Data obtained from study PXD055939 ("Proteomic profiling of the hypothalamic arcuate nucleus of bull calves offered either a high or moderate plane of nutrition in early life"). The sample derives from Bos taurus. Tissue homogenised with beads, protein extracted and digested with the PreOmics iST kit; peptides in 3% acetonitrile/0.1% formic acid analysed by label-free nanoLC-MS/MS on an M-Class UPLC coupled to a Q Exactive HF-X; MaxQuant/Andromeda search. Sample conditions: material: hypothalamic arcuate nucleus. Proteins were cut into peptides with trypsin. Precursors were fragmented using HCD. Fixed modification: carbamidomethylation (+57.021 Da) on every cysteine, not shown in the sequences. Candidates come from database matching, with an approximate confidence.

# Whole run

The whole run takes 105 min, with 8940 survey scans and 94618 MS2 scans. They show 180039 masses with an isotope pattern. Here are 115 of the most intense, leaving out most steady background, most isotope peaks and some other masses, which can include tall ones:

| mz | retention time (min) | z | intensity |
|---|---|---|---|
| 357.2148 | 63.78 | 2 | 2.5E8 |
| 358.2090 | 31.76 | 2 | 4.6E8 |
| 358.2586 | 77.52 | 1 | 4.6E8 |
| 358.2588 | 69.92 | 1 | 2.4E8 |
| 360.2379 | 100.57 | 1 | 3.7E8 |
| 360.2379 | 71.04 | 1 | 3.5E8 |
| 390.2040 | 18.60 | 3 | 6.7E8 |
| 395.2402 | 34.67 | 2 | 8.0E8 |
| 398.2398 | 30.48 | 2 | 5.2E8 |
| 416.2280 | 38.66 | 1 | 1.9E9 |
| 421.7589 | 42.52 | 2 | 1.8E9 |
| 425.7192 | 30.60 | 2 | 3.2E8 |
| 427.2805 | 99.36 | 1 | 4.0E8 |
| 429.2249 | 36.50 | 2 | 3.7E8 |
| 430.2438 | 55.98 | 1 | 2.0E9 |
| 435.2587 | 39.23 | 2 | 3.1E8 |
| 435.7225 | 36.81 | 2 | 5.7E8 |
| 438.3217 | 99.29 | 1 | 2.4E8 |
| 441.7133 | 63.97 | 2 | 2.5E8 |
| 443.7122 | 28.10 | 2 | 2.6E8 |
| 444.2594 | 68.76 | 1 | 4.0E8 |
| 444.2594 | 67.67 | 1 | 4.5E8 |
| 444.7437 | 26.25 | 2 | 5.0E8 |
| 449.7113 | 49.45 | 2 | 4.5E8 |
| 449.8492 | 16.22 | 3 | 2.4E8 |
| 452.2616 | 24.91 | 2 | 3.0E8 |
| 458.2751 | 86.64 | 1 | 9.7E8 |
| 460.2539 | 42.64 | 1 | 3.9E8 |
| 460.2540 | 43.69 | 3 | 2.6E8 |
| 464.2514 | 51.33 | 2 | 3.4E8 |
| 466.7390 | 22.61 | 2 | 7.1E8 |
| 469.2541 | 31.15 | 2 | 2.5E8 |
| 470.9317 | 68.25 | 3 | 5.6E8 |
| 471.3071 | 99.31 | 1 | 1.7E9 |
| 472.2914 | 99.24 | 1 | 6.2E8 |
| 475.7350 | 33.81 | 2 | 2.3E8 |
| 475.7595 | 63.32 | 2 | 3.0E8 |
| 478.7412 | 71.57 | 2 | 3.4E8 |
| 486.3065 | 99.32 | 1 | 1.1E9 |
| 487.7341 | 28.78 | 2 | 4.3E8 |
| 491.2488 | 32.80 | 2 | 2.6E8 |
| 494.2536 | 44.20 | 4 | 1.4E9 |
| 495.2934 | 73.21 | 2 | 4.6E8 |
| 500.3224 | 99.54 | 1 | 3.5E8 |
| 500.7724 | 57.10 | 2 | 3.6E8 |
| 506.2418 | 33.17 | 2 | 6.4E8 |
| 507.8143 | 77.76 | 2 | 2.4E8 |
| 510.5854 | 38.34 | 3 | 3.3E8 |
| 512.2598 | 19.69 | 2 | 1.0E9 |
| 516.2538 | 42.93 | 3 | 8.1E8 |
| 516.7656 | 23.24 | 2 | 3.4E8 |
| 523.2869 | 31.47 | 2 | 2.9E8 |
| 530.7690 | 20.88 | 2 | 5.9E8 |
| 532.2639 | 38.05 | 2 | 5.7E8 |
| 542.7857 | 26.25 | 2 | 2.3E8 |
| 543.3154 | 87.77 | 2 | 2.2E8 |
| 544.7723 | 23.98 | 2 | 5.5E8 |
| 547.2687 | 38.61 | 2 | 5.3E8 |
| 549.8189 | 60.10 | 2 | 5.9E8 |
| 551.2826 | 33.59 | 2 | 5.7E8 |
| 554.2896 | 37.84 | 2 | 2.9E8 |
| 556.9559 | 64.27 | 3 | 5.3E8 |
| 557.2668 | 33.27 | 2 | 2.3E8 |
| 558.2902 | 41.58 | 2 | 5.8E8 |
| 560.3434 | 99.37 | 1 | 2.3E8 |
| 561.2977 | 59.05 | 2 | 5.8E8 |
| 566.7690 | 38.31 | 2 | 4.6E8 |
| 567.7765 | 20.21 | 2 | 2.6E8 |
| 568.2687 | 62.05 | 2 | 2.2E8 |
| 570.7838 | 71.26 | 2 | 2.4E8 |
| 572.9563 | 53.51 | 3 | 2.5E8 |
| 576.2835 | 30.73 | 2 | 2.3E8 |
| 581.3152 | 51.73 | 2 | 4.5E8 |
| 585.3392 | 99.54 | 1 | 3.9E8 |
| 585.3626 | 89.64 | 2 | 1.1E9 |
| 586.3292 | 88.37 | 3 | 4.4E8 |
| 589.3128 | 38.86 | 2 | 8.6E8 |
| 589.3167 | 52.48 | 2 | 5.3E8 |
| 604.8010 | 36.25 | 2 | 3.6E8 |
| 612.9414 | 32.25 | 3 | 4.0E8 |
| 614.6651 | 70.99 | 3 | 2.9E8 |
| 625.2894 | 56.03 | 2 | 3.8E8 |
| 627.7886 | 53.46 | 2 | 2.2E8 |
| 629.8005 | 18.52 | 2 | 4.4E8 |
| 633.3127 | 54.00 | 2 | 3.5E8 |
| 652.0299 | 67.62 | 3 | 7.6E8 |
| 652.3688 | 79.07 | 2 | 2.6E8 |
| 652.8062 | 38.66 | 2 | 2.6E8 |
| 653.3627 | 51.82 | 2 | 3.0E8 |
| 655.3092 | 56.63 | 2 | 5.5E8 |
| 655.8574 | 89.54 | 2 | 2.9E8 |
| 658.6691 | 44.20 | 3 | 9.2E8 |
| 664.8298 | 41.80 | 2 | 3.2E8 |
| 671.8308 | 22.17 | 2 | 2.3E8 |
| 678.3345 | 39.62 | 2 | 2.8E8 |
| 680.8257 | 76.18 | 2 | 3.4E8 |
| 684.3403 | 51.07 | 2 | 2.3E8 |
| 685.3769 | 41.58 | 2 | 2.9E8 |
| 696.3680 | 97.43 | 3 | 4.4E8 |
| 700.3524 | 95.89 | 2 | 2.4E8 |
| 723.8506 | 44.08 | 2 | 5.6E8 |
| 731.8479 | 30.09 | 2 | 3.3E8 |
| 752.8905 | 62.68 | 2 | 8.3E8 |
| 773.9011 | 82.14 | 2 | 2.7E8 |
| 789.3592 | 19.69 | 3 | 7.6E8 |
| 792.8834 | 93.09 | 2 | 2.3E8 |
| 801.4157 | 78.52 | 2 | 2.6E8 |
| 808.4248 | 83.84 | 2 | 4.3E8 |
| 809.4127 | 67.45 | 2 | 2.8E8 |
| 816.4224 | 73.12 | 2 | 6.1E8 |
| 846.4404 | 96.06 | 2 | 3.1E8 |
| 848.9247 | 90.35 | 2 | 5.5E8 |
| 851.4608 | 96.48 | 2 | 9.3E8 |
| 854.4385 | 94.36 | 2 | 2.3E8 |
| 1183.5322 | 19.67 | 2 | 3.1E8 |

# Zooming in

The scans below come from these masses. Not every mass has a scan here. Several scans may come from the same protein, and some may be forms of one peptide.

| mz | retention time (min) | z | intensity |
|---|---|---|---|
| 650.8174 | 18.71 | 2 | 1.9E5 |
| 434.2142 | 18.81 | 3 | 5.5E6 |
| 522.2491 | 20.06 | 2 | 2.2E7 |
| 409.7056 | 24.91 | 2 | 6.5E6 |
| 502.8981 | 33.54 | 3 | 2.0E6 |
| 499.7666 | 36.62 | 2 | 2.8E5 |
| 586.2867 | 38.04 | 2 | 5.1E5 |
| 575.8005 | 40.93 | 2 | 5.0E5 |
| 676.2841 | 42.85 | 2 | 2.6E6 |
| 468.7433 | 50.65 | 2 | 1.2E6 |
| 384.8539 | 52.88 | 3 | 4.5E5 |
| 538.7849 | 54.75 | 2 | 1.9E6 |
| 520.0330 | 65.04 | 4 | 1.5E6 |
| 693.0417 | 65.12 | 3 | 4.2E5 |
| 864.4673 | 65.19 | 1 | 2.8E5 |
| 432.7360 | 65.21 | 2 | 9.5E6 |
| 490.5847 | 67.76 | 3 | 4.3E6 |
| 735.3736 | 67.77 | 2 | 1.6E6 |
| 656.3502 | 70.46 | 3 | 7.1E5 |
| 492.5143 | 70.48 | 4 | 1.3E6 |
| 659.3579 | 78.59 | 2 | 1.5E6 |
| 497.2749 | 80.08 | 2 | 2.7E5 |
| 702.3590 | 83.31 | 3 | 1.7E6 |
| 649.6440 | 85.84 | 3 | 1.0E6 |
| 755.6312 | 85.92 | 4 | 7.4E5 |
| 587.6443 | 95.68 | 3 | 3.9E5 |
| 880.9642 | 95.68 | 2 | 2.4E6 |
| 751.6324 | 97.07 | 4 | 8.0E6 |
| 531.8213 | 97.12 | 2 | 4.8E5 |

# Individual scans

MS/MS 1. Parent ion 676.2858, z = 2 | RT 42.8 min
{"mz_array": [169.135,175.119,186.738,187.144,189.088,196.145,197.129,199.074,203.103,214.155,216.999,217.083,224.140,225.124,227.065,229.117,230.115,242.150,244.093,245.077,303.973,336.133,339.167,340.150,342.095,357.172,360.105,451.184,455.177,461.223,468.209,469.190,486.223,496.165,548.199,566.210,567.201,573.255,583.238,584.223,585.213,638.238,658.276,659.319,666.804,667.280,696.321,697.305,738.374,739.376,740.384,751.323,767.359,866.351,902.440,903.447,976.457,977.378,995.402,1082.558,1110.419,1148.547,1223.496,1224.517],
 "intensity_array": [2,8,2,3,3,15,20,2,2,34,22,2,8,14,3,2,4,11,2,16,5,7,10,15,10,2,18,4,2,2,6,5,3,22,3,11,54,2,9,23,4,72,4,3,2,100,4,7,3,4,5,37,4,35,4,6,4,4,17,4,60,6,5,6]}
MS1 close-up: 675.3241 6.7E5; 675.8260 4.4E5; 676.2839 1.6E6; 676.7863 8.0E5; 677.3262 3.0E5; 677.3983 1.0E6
Annotated peaks: -
Suggested sequence: no reliable match

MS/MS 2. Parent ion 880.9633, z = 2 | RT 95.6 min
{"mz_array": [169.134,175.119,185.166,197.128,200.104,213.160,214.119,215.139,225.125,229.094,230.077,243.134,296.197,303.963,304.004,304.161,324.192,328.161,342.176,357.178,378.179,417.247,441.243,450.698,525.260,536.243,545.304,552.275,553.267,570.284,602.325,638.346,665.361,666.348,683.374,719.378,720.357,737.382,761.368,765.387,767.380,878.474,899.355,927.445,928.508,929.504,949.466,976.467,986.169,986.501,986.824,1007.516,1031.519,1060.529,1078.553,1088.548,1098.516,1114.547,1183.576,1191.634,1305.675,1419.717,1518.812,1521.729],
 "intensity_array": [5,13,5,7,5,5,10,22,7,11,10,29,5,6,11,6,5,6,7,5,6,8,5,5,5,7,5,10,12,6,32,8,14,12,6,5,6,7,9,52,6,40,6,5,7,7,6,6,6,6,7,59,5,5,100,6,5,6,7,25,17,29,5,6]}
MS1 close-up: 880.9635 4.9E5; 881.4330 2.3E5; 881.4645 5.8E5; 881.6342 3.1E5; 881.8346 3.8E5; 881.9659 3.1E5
Annotated peaks: y1 at 175.119; LV-CO internal at 185.166; LV internal at 213.160; VN internal at 214.119; a2 at 215.139; b2-H2O at 225.125; NN internal at 229.094; b2 at 243.134; y2 at 304.161; b3-H2O at 324.192; VNN internal at 328.161; NNL internal at 342.176; y3 at 417.247; LVNN internal at 441.243; y4 at 545.304; b5-H2O at 552.275; b5-NH3 at 553.267; b5 at 570.284; y5 at 602.325; b6-H2O at 665.361; b6-NH3 at 666.348; b6 at 683.374; b7-NH3 at 737.382; y6 at 765.387; y7 at 878.474; y8 at 1007.516; y9-H2O at 1060.529; y9 at 1078.553; y10 at 1191.634; y11 at 1305.675; y12 at 1419.717; y13 at 1518.812
Suggested sequence: ELVNNLAEIYGQIER (99%)
From: EH domain containing 3 (EHD3, A5D7E1)

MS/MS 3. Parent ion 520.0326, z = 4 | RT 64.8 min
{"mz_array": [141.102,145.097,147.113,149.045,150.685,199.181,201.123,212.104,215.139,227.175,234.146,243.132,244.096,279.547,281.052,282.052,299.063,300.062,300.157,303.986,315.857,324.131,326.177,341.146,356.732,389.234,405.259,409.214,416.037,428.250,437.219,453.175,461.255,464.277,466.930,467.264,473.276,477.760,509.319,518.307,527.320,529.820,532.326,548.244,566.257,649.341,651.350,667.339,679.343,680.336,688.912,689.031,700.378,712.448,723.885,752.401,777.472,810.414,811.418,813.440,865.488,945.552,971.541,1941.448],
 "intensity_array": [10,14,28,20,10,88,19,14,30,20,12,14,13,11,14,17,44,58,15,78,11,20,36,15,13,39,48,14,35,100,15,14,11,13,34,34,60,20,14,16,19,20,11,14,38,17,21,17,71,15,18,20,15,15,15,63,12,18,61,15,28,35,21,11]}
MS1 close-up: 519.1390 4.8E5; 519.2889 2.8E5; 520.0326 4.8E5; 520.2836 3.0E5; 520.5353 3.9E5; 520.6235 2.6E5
Annotated peaks: y1 at 147.113; a2 at 215.139; y2 at 234.146; b2 at 243.132; b3 at 300.157; y9+++ at 315.857; EGH internal at 324.131; PNE internal at 341.146; y7++ at 389.234; y4 at 428.250; b4 at 437.219; EGHE internal at 453.175; y9-H2O++ at 464.277; y13+++ at 466.930; y13+++ isotope at 467.264; y9++ at 473.276; PAHLV internal at 518.307; y5 at 527.320; y10++ at 529.820; b5-H2O at 548.244; b5 at 566.257; a6 at 651.350; b6 at 679.343; y7 at 777.472; y9 at 945.552
Suggested sequence: LEGHELPNELPAHLVPPSK (99%)
From: EH domain containing 3 (EHD3, A5D7E1)

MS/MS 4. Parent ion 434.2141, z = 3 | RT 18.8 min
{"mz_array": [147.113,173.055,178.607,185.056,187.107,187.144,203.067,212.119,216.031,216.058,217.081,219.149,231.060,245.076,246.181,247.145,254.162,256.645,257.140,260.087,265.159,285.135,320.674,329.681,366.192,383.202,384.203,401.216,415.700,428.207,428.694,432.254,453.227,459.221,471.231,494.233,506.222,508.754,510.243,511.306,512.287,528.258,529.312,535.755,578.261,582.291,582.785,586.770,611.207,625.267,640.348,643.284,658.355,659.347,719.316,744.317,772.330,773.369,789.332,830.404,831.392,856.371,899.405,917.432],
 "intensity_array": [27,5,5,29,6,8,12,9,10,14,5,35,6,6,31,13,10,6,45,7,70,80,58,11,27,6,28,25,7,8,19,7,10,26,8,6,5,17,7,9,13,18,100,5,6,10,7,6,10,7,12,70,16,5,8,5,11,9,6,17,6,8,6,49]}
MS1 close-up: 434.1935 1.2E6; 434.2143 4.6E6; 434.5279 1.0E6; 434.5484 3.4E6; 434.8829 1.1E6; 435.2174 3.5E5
Annotated peaks: y1 at 147.113; GD internal at 173.055; VS internal at 187.107; DE-CO internal at 217.081; FV-CO internal at 219.149; DE internal at 245.076; FV internal at 247.145; PR internal at 254.162; y4-NH3++ at 256.645; a2 at 257.140; SGD internal at 260.087; y4++ at 265.159; b2 at 285.135; y5-H2O++ at 320.674; y5++ at 329.681; b3-H2O at 366.192; EPR internal at 383.202; b3 at 384.203; y7++ at 415.700; precursor-H2O+++ at 428.207; y3 at 432.254; b4-H2O at 453.227; y8++ at 459.221; b4 at 471.231; y9++ at 508.754; b5-H2O at 510.243; y4-H2O at 511.306; y4-NH3 at 512.287; b5 at 528.258; y4 at 529.312; y10++ at 582.291; b6-H2O at 625.267; y5-H2O at 640.348; b6 at 643.284; y5 at 658.355; b7 at 772.330; y6 at 773.369; y7 at 830.404; y8 at 917.432
Suggested sequence: HFVSGDEPREK (99%)
From: 2',3'-cyclic-nucleotide 3'-phosphodiesterase (CNP, P06623)

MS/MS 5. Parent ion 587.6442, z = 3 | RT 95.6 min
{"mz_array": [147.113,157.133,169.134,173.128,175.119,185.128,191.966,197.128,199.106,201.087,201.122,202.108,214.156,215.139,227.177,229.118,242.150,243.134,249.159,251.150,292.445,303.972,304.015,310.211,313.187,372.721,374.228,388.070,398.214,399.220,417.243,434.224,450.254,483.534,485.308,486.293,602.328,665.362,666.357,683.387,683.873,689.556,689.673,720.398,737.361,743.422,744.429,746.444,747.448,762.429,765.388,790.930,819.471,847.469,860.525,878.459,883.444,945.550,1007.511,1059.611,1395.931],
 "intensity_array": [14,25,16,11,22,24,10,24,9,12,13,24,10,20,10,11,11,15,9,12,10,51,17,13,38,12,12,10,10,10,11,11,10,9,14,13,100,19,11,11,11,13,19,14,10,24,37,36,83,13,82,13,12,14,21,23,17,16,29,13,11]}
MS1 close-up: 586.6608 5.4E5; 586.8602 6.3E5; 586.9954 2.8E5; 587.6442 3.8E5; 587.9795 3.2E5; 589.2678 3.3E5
The same neutral mass as scan 2, in a different charge state and at about the same time. Shared peaks include scan 2's b2, y1, y3, y5, y6, y7 and y8.
Annotated peaks: y1 at 175.119; a2 at 215.139; b2 at 243.134; y3 at 417.243; y5 at 602.328; b6-H2O at 665.362; y6 at 765.388; y7 at 878.459; b8 at 883.444; y8 at 1007.511
Suggested sequence: ELVNNLAEIYGQIER (99%)
From: EH domain containing 3 (EHD3, A5D7E1)

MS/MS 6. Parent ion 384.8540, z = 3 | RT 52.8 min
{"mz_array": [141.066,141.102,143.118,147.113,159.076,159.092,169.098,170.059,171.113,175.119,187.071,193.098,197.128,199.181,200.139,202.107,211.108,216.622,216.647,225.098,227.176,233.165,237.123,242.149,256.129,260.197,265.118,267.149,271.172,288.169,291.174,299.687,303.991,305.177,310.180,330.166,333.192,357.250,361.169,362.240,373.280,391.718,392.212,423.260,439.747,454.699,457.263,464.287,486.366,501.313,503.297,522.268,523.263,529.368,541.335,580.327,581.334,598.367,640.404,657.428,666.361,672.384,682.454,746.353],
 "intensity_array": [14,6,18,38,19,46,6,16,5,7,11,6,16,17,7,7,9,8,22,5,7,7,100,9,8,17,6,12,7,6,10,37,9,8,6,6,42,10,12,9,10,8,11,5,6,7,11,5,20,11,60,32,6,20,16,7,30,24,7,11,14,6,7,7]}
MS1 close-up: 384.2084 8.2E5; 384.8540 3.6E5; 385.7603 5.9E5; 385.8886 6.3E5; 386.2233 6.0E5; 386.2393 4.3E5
Annotated peaks: y1 at 147.113; imm. W at 159.092; a2 at 200.139; b2-NH3 at 211.108; y3++ at 237.123; y2 at 310.180; y5-H2O++ at 361.169; y6-NH3++ at 454.699
Suggested sequence: NLWEHYYK (70%); else something else (30%)
From: ADP-ribosylation factor-like protein 6 (ARL6, Q0IIM2), if the peptide is right

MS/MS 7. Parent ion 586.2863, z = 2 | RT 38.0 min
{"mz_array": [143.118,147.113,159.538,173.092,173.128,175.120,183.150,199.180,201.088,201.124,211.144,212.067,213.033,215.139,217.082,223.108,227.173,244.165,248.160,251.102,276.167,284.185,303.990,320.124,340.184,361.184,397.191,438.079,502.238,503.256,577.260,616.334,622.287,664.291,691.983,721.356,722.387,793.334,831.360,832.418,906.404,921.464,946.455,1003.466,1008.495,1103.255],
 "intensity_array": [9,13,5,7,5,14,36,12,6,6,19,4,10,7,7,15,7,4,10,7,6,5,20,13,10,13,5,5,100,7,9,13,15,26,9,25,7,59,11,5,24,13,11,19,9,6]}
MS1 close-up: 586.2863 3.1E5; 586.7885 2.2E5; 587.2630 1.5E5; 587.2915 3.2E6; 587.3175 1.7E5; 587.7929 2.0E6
Annotated peaks: y1 at 147.113; a2 at 223.108; y2 at 248.160; b2 at 251.102; b3-H2O at 320.124; y6++ at 361.184; y5 at 622.287; y6 at 721.356; b8-H2O at 906.404; y8 at 921.464; y9 at 1008.495
Suggested sequence: YSSIVMQDTK (99%)
From: Armadillo like helical domain containing 3 (ARMH3, F1MSE5)

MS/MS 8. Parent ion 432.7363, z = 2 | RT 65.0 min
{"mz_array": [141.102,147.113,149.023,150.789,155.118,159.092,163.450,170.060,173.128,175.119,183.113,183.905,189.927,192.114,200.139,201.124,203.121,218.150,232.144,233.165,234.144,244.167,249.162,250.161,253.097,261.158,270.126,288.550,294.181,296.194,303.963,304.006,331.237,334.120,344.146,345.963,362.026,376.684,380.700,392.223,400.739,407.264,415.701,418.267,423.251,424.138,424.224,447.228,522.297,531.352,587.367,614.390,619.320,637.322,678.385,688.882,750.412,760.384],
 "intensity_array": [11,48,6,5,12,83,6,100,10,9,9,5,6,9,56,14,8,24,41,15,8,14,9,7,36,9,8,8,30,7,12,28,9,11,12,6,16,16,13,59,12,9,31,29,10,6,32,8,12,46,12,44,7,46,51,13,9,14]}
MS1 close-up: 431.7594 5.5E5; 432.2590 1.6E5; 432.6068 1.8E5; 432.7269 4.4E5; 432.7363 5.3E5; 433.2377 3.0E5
Annotated peaks: y1 at 147.113; imm. W at 159.092; y2-H2O at 200.139; y2-NH3 at 201.124; y2 at 218.150; b2-CH4SO at 270.126; y3 at 331.237; b2 at 334.120; precursor-CH4SO++ at 400.739; y4 at 418.267; precursor-NH3++ at 424.224; y5 at 531.352; y6-CH4SO at 614.390; y6 at 678.385
Suggested sequence: WM[Oxidation]LSLAK (99%)
From: 2',3'-cyclic-nucleotide 3'-phosphodiesterase (CNP, P06623)

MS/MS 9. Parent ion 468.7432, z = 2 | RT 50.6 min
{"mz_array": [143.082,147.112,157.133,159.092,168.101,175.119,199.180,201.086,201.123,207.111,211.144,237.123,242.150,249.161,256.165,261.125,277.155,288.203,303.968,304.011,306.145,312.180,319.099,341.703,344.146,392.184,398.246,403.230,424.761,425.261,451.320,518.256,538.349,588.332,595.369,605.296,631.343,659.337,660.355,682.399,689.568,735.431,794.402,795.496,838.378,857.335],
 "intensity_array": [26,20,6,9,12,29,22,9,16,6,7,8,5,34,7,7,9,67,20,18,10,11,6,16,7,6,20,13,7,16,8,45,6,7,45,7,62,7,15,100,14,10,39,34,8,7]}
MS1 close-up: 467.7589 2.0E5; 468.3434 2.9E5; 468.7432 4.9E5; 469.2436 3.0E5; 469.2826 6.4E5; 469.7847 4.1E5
Annotated peaks: b2 at 143.082; y1 at 175.119; y2 at 288.203; b3 at 306.145; LDD internal at 344.146; YLD internal at 392.184; y3 at 403.230; y4 at 518.256; y5 at 631.343; y6 at 794.402
Suggested sequence: AAYLDDLR (99%)
From: Geranylgeranyl transferase type-2 subunit alpha (RABGGTA, Q5EA80)
Probable second peptide in the scan: AALSGLLHR (2+), giving b3 at 256.165; y2 at 312.180; y3 at 425.261; y4 at 538.349; y5 at 595.369; y6 at 682.399

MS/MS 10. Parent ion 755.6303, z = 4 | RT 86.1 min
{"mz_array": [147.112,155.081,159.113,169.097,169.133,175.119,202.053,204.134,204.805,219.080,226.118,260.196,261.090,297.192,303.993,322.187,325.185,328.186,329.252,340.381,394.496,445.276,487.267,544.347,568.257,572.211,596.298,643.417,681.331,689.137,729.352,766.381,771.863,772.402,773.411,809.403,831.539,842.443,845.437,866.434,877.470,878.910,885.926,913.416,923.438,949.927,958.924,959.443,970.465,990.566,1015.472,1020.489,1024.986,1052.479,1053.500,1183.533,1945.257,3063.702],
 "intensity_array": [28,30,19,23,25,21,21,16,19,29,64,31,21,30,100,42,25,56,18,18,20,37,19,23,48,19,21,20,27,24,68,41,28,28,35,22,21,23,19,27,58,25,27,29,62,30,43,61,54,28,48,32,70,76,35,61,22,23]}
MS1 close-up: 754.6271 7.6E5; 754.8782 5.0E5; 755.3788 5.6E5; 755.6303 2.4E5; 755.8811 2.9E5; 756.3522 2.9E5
Annotated peaks: y1 at 147.112; y2 at 260.196; y4 at 445.276; y9-NH3++ at 487.267; y5 at 544.347; y6 at 643.417; b13++ at 729.352; y7-NH3 at 773.411; y8 at 877.470; b16++ at 878.910; b17-H2O++ at 949.927; b17++ at 958.924; y9 at 990.566; b18++ at 1015.472
Suggested sequence: IQHSITAQDHQPTPDSCIISM[Oxidation]VVGQLK (90%)
From: Nuclear transport factor 2 (NUTF2, Q32KP9)

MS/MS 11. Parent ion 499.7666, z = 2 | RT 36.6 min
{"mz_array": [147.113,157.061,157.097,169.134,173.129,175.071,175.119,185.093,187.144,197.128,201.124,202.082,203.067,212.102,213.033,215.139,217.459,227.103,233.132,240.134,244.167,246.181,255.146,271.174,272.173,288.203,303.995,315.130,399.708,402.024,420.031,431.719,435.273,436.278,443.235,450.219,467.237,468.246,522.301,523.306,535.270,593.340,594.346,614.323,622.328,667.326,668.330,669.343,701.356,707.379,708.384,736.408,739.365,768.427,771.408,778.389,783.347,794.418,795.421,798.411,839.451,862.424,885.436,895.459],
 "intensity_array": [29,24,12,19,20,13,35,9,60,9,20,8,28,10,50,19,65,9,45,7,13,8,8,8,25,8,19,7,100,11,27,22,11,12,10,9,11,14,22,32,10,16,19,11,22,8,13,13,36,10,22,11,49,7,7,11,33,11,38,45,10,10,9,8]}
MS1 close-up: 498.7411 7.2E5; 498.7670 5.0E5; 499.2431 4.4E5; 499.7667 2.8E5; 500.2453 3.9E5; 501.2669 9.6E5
Annotated peaks: a2 at 173.129; y1 at 175.119; b2 at 201.124; y2-NH3 at 255.146; y2 at 272.173; y7++ at 399.708; y5 at 614.323; y6 at 701.356; y7 at 798.411; y8 at 885.436
Suggested sequence: LSPSDNLPR (99%)
From: 2',3'-cyclic-nucleotide 3'-phosphodiesterase (CNP, P06623)
Probable second peptide in the scan: SDSNASFLR (2+), giving b2 at 203.067; y2 at 288.203; y3 at 435.273; y4 at 522.301; y5 at 593.340; y6 at 707.379; y7 at 794.418

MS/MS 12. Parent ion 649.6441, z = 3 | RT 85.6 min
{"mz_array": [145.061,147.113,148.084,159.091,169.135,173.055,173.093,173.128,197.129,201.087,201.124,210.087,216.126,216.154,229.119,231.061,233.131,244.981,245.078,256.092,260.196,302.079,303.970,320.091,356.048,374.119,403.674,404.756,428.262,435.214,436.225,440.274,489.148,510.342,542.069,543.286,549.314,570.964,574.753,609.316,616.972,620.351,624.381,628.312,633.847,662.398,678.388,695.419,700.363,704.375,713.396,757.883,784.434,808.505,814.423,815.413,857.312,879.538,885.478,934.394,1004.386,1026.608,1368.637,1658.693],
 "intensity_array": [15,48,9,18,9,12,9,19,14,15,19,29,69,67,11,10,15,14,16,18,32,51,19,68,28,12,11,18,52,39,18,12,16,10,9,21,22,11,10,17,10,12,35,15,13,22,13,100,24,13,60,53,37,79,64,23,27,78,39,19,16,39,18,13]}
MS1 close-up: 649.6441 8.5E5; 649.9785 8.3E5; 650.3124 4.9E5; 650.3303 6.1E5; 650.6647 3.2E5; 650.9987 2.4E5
Annotated peaks: a2 at 145.061; y1 at 147.113; b2 at 173.055; LD-CO internal at 201.124; LD internal at 229.119; DD internal at 231.061; DE internal at 245.078; b3-CH4SO at 256.092; y2 at 260.196; b3-H2O at 302.079; b3 at 320.091; DEE internal at 374.119; y7++ at 404.756; y8++ at 440.274; DDEE internal at 489.148; y4 at 510.342; y5 at 624.381; precursor-CH4SO+++ at 628.312; y11-H2O++ at 633.847; y6-NH3 at 678.388; y6 at 695.419; y12++ at 700.363; y13++ at 757.883; y7 at 808.505; y14++ at 814.423; b8-CH4SO at 857.312; y8 at 879.538; b9-CH4SO at 1004.386; y9 at 1026.608
Suggested sequence: DGM[Oxidation]LDDEEFALANHLIK (99%)
From: EH domain containing 3 (EHD3, A5D7E1)

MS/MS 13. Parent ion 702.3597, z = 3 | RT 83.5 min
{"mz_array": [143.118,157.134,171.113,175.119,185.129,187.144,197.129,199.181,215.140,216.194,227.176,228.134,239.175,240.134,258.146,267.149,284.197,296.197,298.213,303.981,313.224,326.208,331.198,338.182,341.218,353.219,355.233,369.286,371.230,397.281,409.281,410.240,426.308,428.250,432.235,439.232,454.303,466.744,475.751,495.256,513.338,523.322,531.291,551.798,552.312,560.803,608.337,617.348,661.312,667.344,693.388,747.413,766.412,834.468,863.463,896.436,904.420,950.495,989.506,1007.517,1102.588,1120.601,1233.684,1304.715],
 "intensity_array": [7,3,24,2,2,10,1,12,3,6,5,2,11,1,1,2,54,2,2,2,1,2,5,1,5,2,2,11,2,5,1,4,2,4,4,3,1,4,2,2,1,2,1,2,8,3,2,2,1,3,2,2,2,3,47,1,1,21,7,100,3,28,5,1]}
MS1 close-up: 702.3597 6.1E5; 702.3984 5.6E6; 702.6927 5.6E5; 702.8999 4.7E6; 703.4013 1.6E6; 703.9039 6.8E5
Annotated peaks: y1 at 175.119; y9++ at 466.744; y10++ at 495.256; y11++ at 551.798; y12++ at 608.337; y10 at 989.506; y11 at 1102.588
Suggested sequence: LSTGVCSGQLLGLDSSQGGIR (85%); else something else (15%)
From: Sorting nexin-27 (SNX27, A0AAA9SZ86)
Probable second peptide in the scan: VALIGSPVDLTYR (2+), giving b2 at 171.113; b3 at 284.197; y2 at 338.182; b4 at 397.281; y3 at 439.232; b5 at 454.303; y4 at 552.312; y5 at 667.344; y6 at 766.412; y7 at 863.463; y8 at 950.495; y9 at 1007.517; y10 at 1120.601; y11 at 1233.684

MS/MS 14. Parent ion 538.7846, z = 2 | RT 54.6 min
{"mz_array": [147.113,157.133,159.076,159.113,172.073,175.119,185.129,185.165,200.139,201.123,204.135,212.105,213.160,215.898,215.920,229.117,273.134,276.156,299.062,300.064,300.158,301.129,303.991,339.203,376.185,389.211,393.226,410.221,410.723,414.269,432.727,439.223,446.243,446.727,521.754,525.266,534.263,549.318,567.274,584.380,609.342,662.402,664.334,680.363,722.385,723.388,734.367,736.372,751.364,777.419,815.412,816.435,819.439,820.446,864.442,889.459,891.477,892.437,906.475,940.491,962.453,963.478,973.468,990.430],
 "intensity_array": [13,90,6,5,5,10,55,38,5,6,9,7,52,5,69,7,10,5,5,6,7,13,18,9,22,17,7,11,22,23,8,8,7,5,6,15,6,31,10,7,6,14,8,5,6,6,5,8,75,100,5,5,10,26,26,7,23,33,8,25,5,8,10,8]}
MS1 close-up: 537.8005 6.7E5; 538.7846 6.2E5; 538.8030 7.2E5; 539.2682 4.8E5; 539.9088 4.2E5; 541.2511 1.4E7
Annotated peaks: y1 at 147.113; a2 at 157.133; b2 at 185.129; y2 at 276.156; b3 at 300.158; PLQ internal at 339.203; y6++ at 389.211; y3 at 439.223; y7++ at 446.727; y4 at 567.274; y5 at 680.363; y6 at 777.419; y7 at 892.437
Suggested sequence: ALDPLQYEK (99%)
From: Geranylgeranyl transferase type-2 subunit alpha (RABGGTA, Q5EA80)
Probable second peptide in the scan: NGEDLGVAFR (2+), giving b2 at 172.073; y1 at 175.119; y3 at 393.226; y5 at 549.318; y6 at 662.402; y8 at 906.475

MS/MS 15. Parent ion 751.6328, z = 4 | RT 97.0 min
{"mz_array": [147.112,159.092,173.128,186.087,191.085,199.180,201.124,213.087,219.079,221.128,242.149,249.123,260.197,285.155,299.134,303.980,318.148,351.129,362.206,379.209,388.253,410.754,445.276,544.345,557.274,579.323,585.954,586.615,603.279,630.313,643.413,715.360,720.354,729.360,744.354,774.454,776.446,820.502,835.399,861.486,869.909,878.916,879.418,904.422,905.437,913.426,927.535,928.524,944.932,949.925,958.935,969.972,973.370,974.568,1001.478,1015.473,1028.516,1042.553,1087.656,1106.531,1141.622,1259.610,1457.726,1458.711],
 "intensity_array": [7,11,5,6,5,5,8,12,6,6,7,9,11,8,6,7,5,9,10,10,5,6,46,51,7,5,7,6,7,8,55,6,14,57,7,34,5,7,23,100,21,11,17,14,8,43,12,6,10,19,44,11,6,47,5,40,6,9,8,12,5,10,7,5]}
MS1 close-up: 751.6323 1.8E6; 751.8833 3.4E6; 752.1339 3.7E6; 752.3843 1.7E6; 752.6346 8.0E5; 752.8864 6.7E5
Against scan 10, this peptide measures about 15.99 Da lighter. The peaks in common include scan 10's b16++, b17++, b18++, y1, y2, y4, y5 and y6. Shifted by that mass: scan 10's y8 to 861.486, y9 to 974.568.
Annotated peaks: y1 at 147.112; SI-CO internal at 173.128; GQ internal at 186.087; SM-CO internal at 191.085; SI internal at 201.124; PD internal at 213.087; SM internal at 219.079; b2 at 242.149; y2 at 260.197; VGQ internal at 285.155; SMV internal at 318.148; b3 at 379.209; y3 at 388.253; y4 at 445.276; y5 at 544.345; b15+++ at 557.274; b5 at 579.323; b11++ at 630.313; y6 at 643.413; b13-H2O++ at 720.354; b13++ at 729.360; y7 at 774.454; b15++ at 835.399; y8 at 861.486; b16-H2O++ at 869.909; b16++ at 878.916; b16++ isotope at 879.418; b17-H2O++ at 949.925; b17++ at 958.935; y9 at 974.568; b18++ at 1015.473; y10 at 1087.656; b20-H2O++ at 1106.531; b11 at 1259.610
Suggested sequence: IQHSITAQDHQPTPDSCIISMVVGQLK (99%)
From: Nuclear transport factor 2 (NUTF2, Q32KP9)

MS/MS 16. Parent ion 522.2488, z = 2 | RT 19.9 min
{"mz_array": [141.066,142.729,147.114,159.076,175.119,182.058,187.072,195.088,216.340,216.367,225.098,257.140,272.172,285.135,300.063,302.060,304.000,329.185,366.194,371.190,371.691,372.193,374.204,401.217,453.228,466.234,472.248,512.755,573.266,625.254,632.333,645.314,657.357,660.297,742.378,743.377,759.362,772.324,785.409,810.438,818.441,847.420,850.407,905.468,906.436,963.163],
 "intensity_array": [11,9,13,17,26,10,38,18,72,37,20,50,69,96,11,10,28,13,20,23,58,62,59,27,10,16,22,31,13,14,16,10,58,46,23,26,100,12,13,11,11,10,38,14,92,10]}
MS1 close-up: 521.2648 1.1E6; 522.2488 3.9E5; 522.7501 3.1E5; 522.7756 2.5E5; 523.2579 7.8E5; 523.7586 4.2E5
Relative to scan 4, the neutral mass is about 257.14 Da lighter. Shared peaks include scan 4's b2 and b7. Shifted by that mass: that scan's y3 to 175.119 (y1 here), y4 to 272.172 (y2 here), y5 to 401.217 (y3 here), y7 to 573.266 (y5 here), y8 to 660.297 (y6 here).
Annotated peaks: y1 at 175.119; a2 at 257.140; y2 at 272.172; b2 at 285.135; b3-H2O at 366.194; y3 at 401.217; b4-H2O at 453.228; y5 at 573.266; y6 at 660.297; y7 at 759.362; b7 at 772.324; y8 at 906.436
Suggested sequence: HFVSGDEPR (99%)
From: 2',3'-cyclic-nucleotide 3'-phosphodiesterase (CNP, P06623)

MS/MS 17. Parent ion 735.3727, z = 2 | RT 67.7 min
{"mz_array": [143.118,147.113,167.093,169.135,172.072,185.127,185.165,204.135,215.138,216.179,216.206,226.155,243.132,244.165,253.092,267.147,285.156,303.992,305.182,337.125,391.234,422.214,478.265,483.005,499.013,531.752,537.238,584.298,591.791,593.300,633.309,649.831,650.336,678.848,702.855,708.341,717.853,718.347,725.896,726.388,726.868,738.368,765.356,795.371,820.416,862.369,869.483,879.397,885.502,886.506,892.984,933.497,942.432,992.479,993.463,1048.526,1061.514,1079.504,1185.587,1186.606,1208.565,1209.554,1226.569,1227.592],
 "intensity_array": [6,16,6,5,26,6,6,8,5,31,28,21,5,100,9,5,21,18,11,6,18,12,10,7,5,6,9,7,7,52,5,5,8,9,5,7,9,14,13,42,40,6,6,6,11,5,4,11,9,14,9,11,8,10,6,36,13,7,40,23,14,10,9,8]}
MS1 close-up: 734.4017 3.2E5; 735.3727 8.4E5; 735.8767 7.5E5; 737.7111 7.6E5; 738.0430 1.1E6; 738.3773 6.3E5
Annotated peaks: y1 at 147.113; b2 at 172.072; y2-H2O at 226.155; y2 at 244.165; HD internal at 253.092; b3-H2O at 267.147; b3 at 285.156; y3 at 391.234; b4 at 422.214; y4 at 478.265; b10-NH3++ at 531.752; b5 at 537.238; y10-H2O++ at 584.298; y10++ at 593.300; b6-NH3 at 633.309; y11++ at 649.831; b6 at 650.336; precursor-NH3++ at 726.868; b7 at 765.356; y7 at 820.416; b8-NH3 at 862.369; b8 at 879.397; y8 at 933.497; b9 at 992.479; y9 at 1048.526; b10-H2O at 1061.514; b10 at 1079.504; y10 at 1185.587; b11-H2O at 1208.565; b11-NH3 at 1209.554; b11 at 1226.569
Suggested sequence: NGIHDLDNISFPK (99%)
From: Proteasome subunit beta type-2 (PSMB2, Q5E9K0)

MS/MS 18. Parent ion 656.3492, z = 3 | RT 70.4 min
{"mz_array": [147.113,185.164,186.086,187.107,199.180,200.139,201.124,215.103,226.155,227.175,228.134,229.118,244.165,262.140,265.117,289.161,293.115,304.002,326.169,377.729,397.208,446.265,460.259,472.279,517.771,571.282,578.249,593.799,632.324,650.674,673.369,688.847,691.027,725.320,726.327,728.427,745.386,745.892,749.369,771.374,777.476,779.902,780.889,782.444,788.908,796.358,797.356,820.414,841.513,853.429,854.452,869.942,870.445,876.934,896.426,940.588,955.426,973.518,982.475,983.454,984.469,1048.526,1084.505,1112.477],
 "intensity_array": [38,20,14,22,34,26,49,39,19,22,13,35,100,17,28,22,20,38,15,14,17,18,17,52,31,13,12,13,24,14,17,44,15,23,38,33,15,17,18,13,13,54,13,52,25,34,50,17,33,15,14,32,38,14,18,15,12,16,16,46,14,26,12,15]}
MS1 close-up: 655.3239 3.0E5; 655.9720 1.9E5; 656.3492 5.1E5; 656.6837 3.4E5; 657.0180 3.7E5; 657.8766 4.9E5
Relative to scan 17, this peptide measures about 497.29 Da heavier. Shared peaks include scan 17's y1, y2, y7 and y9. Moved by the same mass: scan 17's b3 to 782.444 (b7 here).
Annotated peaks: y1 at 147.113; a2 at 199.180; y2-H2O at 226.155; b2 at 227.175; y2 at 244.165; b8++ at 460.259; b9++ at 517.771; precursor-NH3+++ at 650.674; b12++ at 688.847; b13++ at 745.386; b13++ isotope at 745.892; b14-H2O++ at 779.902; b7 at 782.444; b14++ at 788.908; y7 at 820.414; b15-H2O++ at 853.429; y9 at 1048.526
Suggested sequence: IIDRNGIHDLDNISFPK (99%)
From: Proteasome subunit beta type-2 (PSMB2, Q5E9K0)

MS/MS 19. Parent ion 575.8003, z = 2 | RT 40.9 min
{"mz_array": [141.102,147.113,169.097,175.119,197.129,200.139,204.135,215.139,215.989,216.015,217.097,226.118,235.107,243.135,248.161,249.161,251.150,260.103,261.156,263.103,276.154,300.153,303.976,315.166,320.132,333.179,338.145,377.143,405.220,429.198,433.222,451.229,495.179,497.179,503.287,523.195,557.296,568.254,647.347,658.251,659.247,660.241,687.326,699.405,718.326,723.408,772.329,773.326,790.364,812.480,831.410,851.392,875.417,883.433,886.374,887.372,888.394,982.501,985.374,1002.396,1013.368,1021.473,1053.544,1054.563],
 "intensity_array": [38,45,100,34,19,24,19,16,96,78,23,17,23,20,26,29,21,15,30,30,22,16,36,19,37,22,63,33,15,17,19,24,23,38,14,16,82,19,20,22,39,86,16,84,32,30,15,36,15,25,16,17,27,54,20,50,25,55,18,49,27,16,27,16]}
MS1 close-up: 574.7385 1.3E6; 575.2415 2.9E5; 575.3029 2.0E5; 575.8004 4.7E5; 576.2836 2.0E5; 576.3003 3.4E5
Annotated peaks: a2 at 141.102; y1 at 147.113; b2 at 169.097; y2 at 248.161; y7-H2O++ at 433.222; CYQA internal at 523.195; y6 at 723.408; b7-NH3 at 773.326; b7 at 790.364; y7 at 883.433; y8 at 982.501; y9 at 1053.544
Suggested sequence: PAVCYQAITK (99%)
From: Cytokine-like nuclear factor N-PAC (GLYR1, A4FUF0)

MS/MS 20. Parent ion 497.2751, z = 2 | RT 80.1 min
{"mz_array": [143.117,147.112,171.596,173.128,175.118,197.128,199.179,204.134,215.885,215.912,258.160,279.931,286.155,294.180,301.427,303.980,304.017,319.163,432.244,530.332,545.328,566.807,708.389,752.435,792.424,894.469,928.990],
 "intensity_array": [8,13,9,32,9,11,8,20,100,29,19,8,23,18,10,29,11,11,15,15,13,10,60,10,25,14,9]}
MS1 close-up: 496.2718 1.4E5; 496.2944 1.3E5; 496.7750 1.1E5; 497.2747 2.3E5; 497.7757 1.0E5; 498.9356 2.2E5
Annotated peaks: y1 at 147.112; y2 at 204.134; a2 at 258.160; b2 at 286.155; y3 at 319.163; y4 at 432.244; y5 at 545.328; y6 at 708.389; y7 at 894.469
Suggested sequence: VWYLLDGK (99%)
From: Large ribosomal subunit protein uL13m (MRPL13, Q3SYS1)

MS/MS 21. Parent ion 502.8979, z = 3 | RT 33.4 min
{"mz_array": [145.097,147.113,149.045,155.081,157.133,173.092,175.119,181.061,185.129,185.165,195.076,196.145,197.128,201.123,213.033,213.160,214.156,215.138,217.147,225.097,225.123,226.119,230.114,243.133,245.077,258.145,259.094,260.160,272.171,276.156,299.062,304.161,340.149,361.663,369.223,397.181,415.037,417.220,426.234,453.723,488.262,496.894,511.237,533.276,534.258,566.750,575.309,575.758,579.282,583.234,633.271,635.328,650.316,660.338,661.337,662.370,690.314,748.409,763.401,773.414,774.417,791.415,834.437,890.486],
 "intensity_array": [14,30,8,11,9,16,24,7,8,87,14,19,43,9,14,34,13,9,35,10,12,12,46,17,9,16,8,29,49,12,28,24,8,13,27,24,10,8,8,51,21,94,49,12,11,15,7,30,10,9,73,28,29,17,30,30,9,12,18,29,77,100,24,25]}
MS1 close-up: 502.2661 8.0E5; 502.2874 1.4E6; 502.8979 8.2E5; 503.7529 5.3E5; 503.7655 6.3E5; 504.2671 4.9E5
Annotated peaks: y1 at 175.119; a2 at 214.156; b2-NH3 at 225.123; b3-NH3 at 340.149; y5++ at 361.663; y6++ at 397.181; y7++ at 453.723; precursor-H2O+++ at 496.894; y8++ at 511.237; y9-H2O++ at 566.750; y9++ at 575.758; b5-H2O at 583.234; y10++ at 633.271
Suggested sequence: QLDEDLAACCRR (99%)
From: 2',3'-cyclic-nucleotide 3'-phosphodiesterase (CNP, P06623)
Probable second peptide in the scan: ATALAIM[Oxidation]GDK (2+), giving y1 at 147.113; b2 at 173.092; y5 at 579.282; y6 at 650.316; y7 at 763.401; y8 at 834.437

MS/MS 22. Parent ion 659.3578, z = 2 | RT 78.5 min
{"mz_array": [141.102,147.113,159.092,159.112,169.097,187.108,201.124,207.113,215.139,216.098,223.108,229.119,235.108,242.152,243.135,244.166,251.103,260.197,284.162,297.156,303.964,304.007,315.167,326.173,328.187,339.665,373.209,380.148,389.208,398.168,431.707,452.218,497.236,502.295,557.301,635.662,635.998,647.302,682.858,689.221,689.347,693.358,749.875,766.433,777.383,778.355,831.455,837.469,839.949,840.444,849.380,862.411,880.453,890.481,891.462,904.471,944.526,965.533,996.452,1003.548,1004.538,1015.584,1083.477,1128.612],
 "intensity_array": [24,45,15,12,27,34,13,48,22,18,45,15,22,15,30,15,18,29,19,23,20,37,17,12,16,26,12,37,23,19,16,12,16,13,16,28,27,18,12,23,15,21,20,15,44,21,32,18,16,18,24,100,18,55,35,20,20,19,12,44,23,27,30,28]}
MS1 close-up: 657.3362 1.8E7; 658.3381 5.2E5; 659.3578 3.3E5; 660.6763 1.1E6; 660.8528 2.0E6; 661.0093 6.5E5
Annotated peaks: y1 at 147.113; a2 at 159.112; b2-H2O at 169.097; b2 at 187.108; y2 at 260.197; b3-H2O at 297.156; b3 at 315.167; y9-H2O++ at 557.301; y6 at 777.383; y8 at 1003.548
Suggested sequence: VSQLLCLEDIK (99%)
From: ADP-ribosylation factor-like protein 6 (ARL6, Q0IIM2)

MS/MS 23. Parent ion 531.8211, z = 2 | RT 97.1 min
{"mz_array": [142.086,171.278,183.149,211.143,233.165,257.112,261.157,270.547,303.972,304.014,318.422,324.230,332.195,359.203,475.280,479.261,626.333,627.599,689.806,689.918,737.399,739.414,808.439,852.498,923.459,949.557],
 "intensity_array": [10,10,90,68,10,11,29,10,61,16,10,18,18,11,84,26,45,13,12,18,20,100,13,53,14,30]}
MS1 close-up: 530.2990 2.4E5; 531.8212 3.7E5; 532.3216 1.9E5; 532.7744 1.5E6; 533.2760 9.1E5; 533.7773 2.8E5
Annotated peaks: a2 at 183.149; b2 at 211.143; y2 at 261.157; b3 at 324.230; y3 at 332.195; y8++ at 475.280; y4 at 479.261; y5 at 626.333; y6 at 739.414; y7 at 852.498; y8 at 949.557
Suggested sequence: IPILFFANK (99%)
From: ADP-ribosylation factor-like protein 6 (ARL6, Q0IIM2)

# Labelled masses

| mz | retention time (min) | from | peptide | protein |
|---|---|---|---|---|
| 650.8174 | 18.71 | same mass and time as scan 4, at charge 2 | HFVSGDEPREK | CNP |
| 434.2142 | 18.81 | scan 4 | HFVSGDEPREK | CNP |
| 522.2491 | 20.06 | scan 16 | HFVSGDEPR | CNP |
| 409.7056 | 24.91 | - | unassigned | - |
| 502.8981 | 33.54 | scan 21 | QLDEDLAACCRR | CNP |
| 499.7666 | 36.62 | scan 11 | LSPSDNLPR | CNP |
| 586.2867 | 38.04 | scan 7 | YSSIVMQDTK | ARMH3 |
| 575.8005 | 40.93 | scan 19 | PAVCYQAITK | GLYR1 |
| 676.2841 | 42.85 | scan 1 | unassigned | - |
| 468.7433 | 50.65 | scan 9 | AAYLDDLR | RABGGTA |
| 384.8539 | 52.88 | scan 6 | NLWEHYYK (uncertain) | ARL6, if the peptide is right |
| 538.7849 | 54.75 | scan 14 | ALDPLQYEK | RABGGTA |
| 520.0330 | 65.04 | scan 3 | LEGHELPNELPAHLVPPSK | EHD3 |
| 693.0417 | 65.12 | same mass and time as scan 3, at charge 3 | LEGHELPNELPAHLVPPSK | EHD3 |
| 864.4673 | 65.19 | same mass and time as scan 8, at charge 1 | WM[Oxidation]LSLAK | CNP |
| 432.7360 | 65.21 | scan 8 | WM[Oxidation]LSLAK | CNP |
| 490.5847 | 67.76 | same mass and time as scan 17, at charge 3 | NGIHDLDNISFPK | PSMB2 |
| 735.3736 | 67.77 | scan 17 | NGIHDLDNISFPK | PSMB2 |
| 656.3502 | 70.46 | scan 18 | IIDRNGIHDLDNISFPK | PSMB2 |
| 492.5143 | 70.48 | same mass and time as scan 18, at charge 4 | IIDRNGIHDLDNISFPK | PSMB2 |
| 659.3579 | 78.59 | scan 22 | VSQLLCLEDIK | ARL6 |
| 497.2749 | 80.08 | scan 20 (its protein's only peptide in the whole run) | VWYLLDGK | MRPL13 (rests on one peptide) |
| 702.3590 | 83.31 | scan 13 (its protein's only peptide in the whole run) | LSTGVCSGQLLGLDSSQGGIR | SNX27 (rests on one peptide) |
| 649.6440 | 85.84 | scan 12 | DGM[Oxidation]LDDEEFALANHLIK | EHD3 |
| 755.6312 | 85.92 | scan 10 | IQHSITAQDHQPTPDSCIISM[Oxidation]VVGQLK | NUTF2 |
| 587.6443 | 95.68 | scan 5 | ELVNNLAEIYGQIER | EHD3 |
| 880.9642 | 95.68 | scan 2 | ELVNNLAEIYGQIER | EHD3 |
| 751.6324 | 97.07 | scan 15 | IQHSITAQDHQPTPDSCIISMVVGQLK | NUTF2 |
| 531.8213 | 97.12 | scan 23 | IPILFFANK | ARL6 |

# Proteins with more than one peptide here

- Scans 2, 3, 5 and 12: 3 peptides of EH domain containing 3 (EHD3, A5D7E1). These scans cover residues 330-344, 493-509 and 512-530 of its 535 residues.
- Scans 4, 8, 11, 16 and 21: 5 peptides of 2',3'-cyclic-nucleotide 3'-phosphodiesterase (CNP, P06623). These scans cover residues 82-93, 204-214, 296-304 and 359-365 of its 400 residues.
- Scans 9 and 14: 2 peptides of Geranylgeranyl transferase type-2 subunit alpha (RABGGTA, Q5EA80). These scans cover residues 394-402 and 419-426 of its 567 residues.
- Scans 17 and 18: 2 peptides of Proteasome subunit beta type-2 (PSMB2, Q5E9K0). These scans cover residues 182-198 of its 201 residues.
- Scans 22 and 23: 2 peptides of ADP-ribosylation factor-like protein 6 (ARL6, Q0IIM2). These scans cover residues 123-131 and 143-153 of its 186 residues. Scan 6 may belong here too.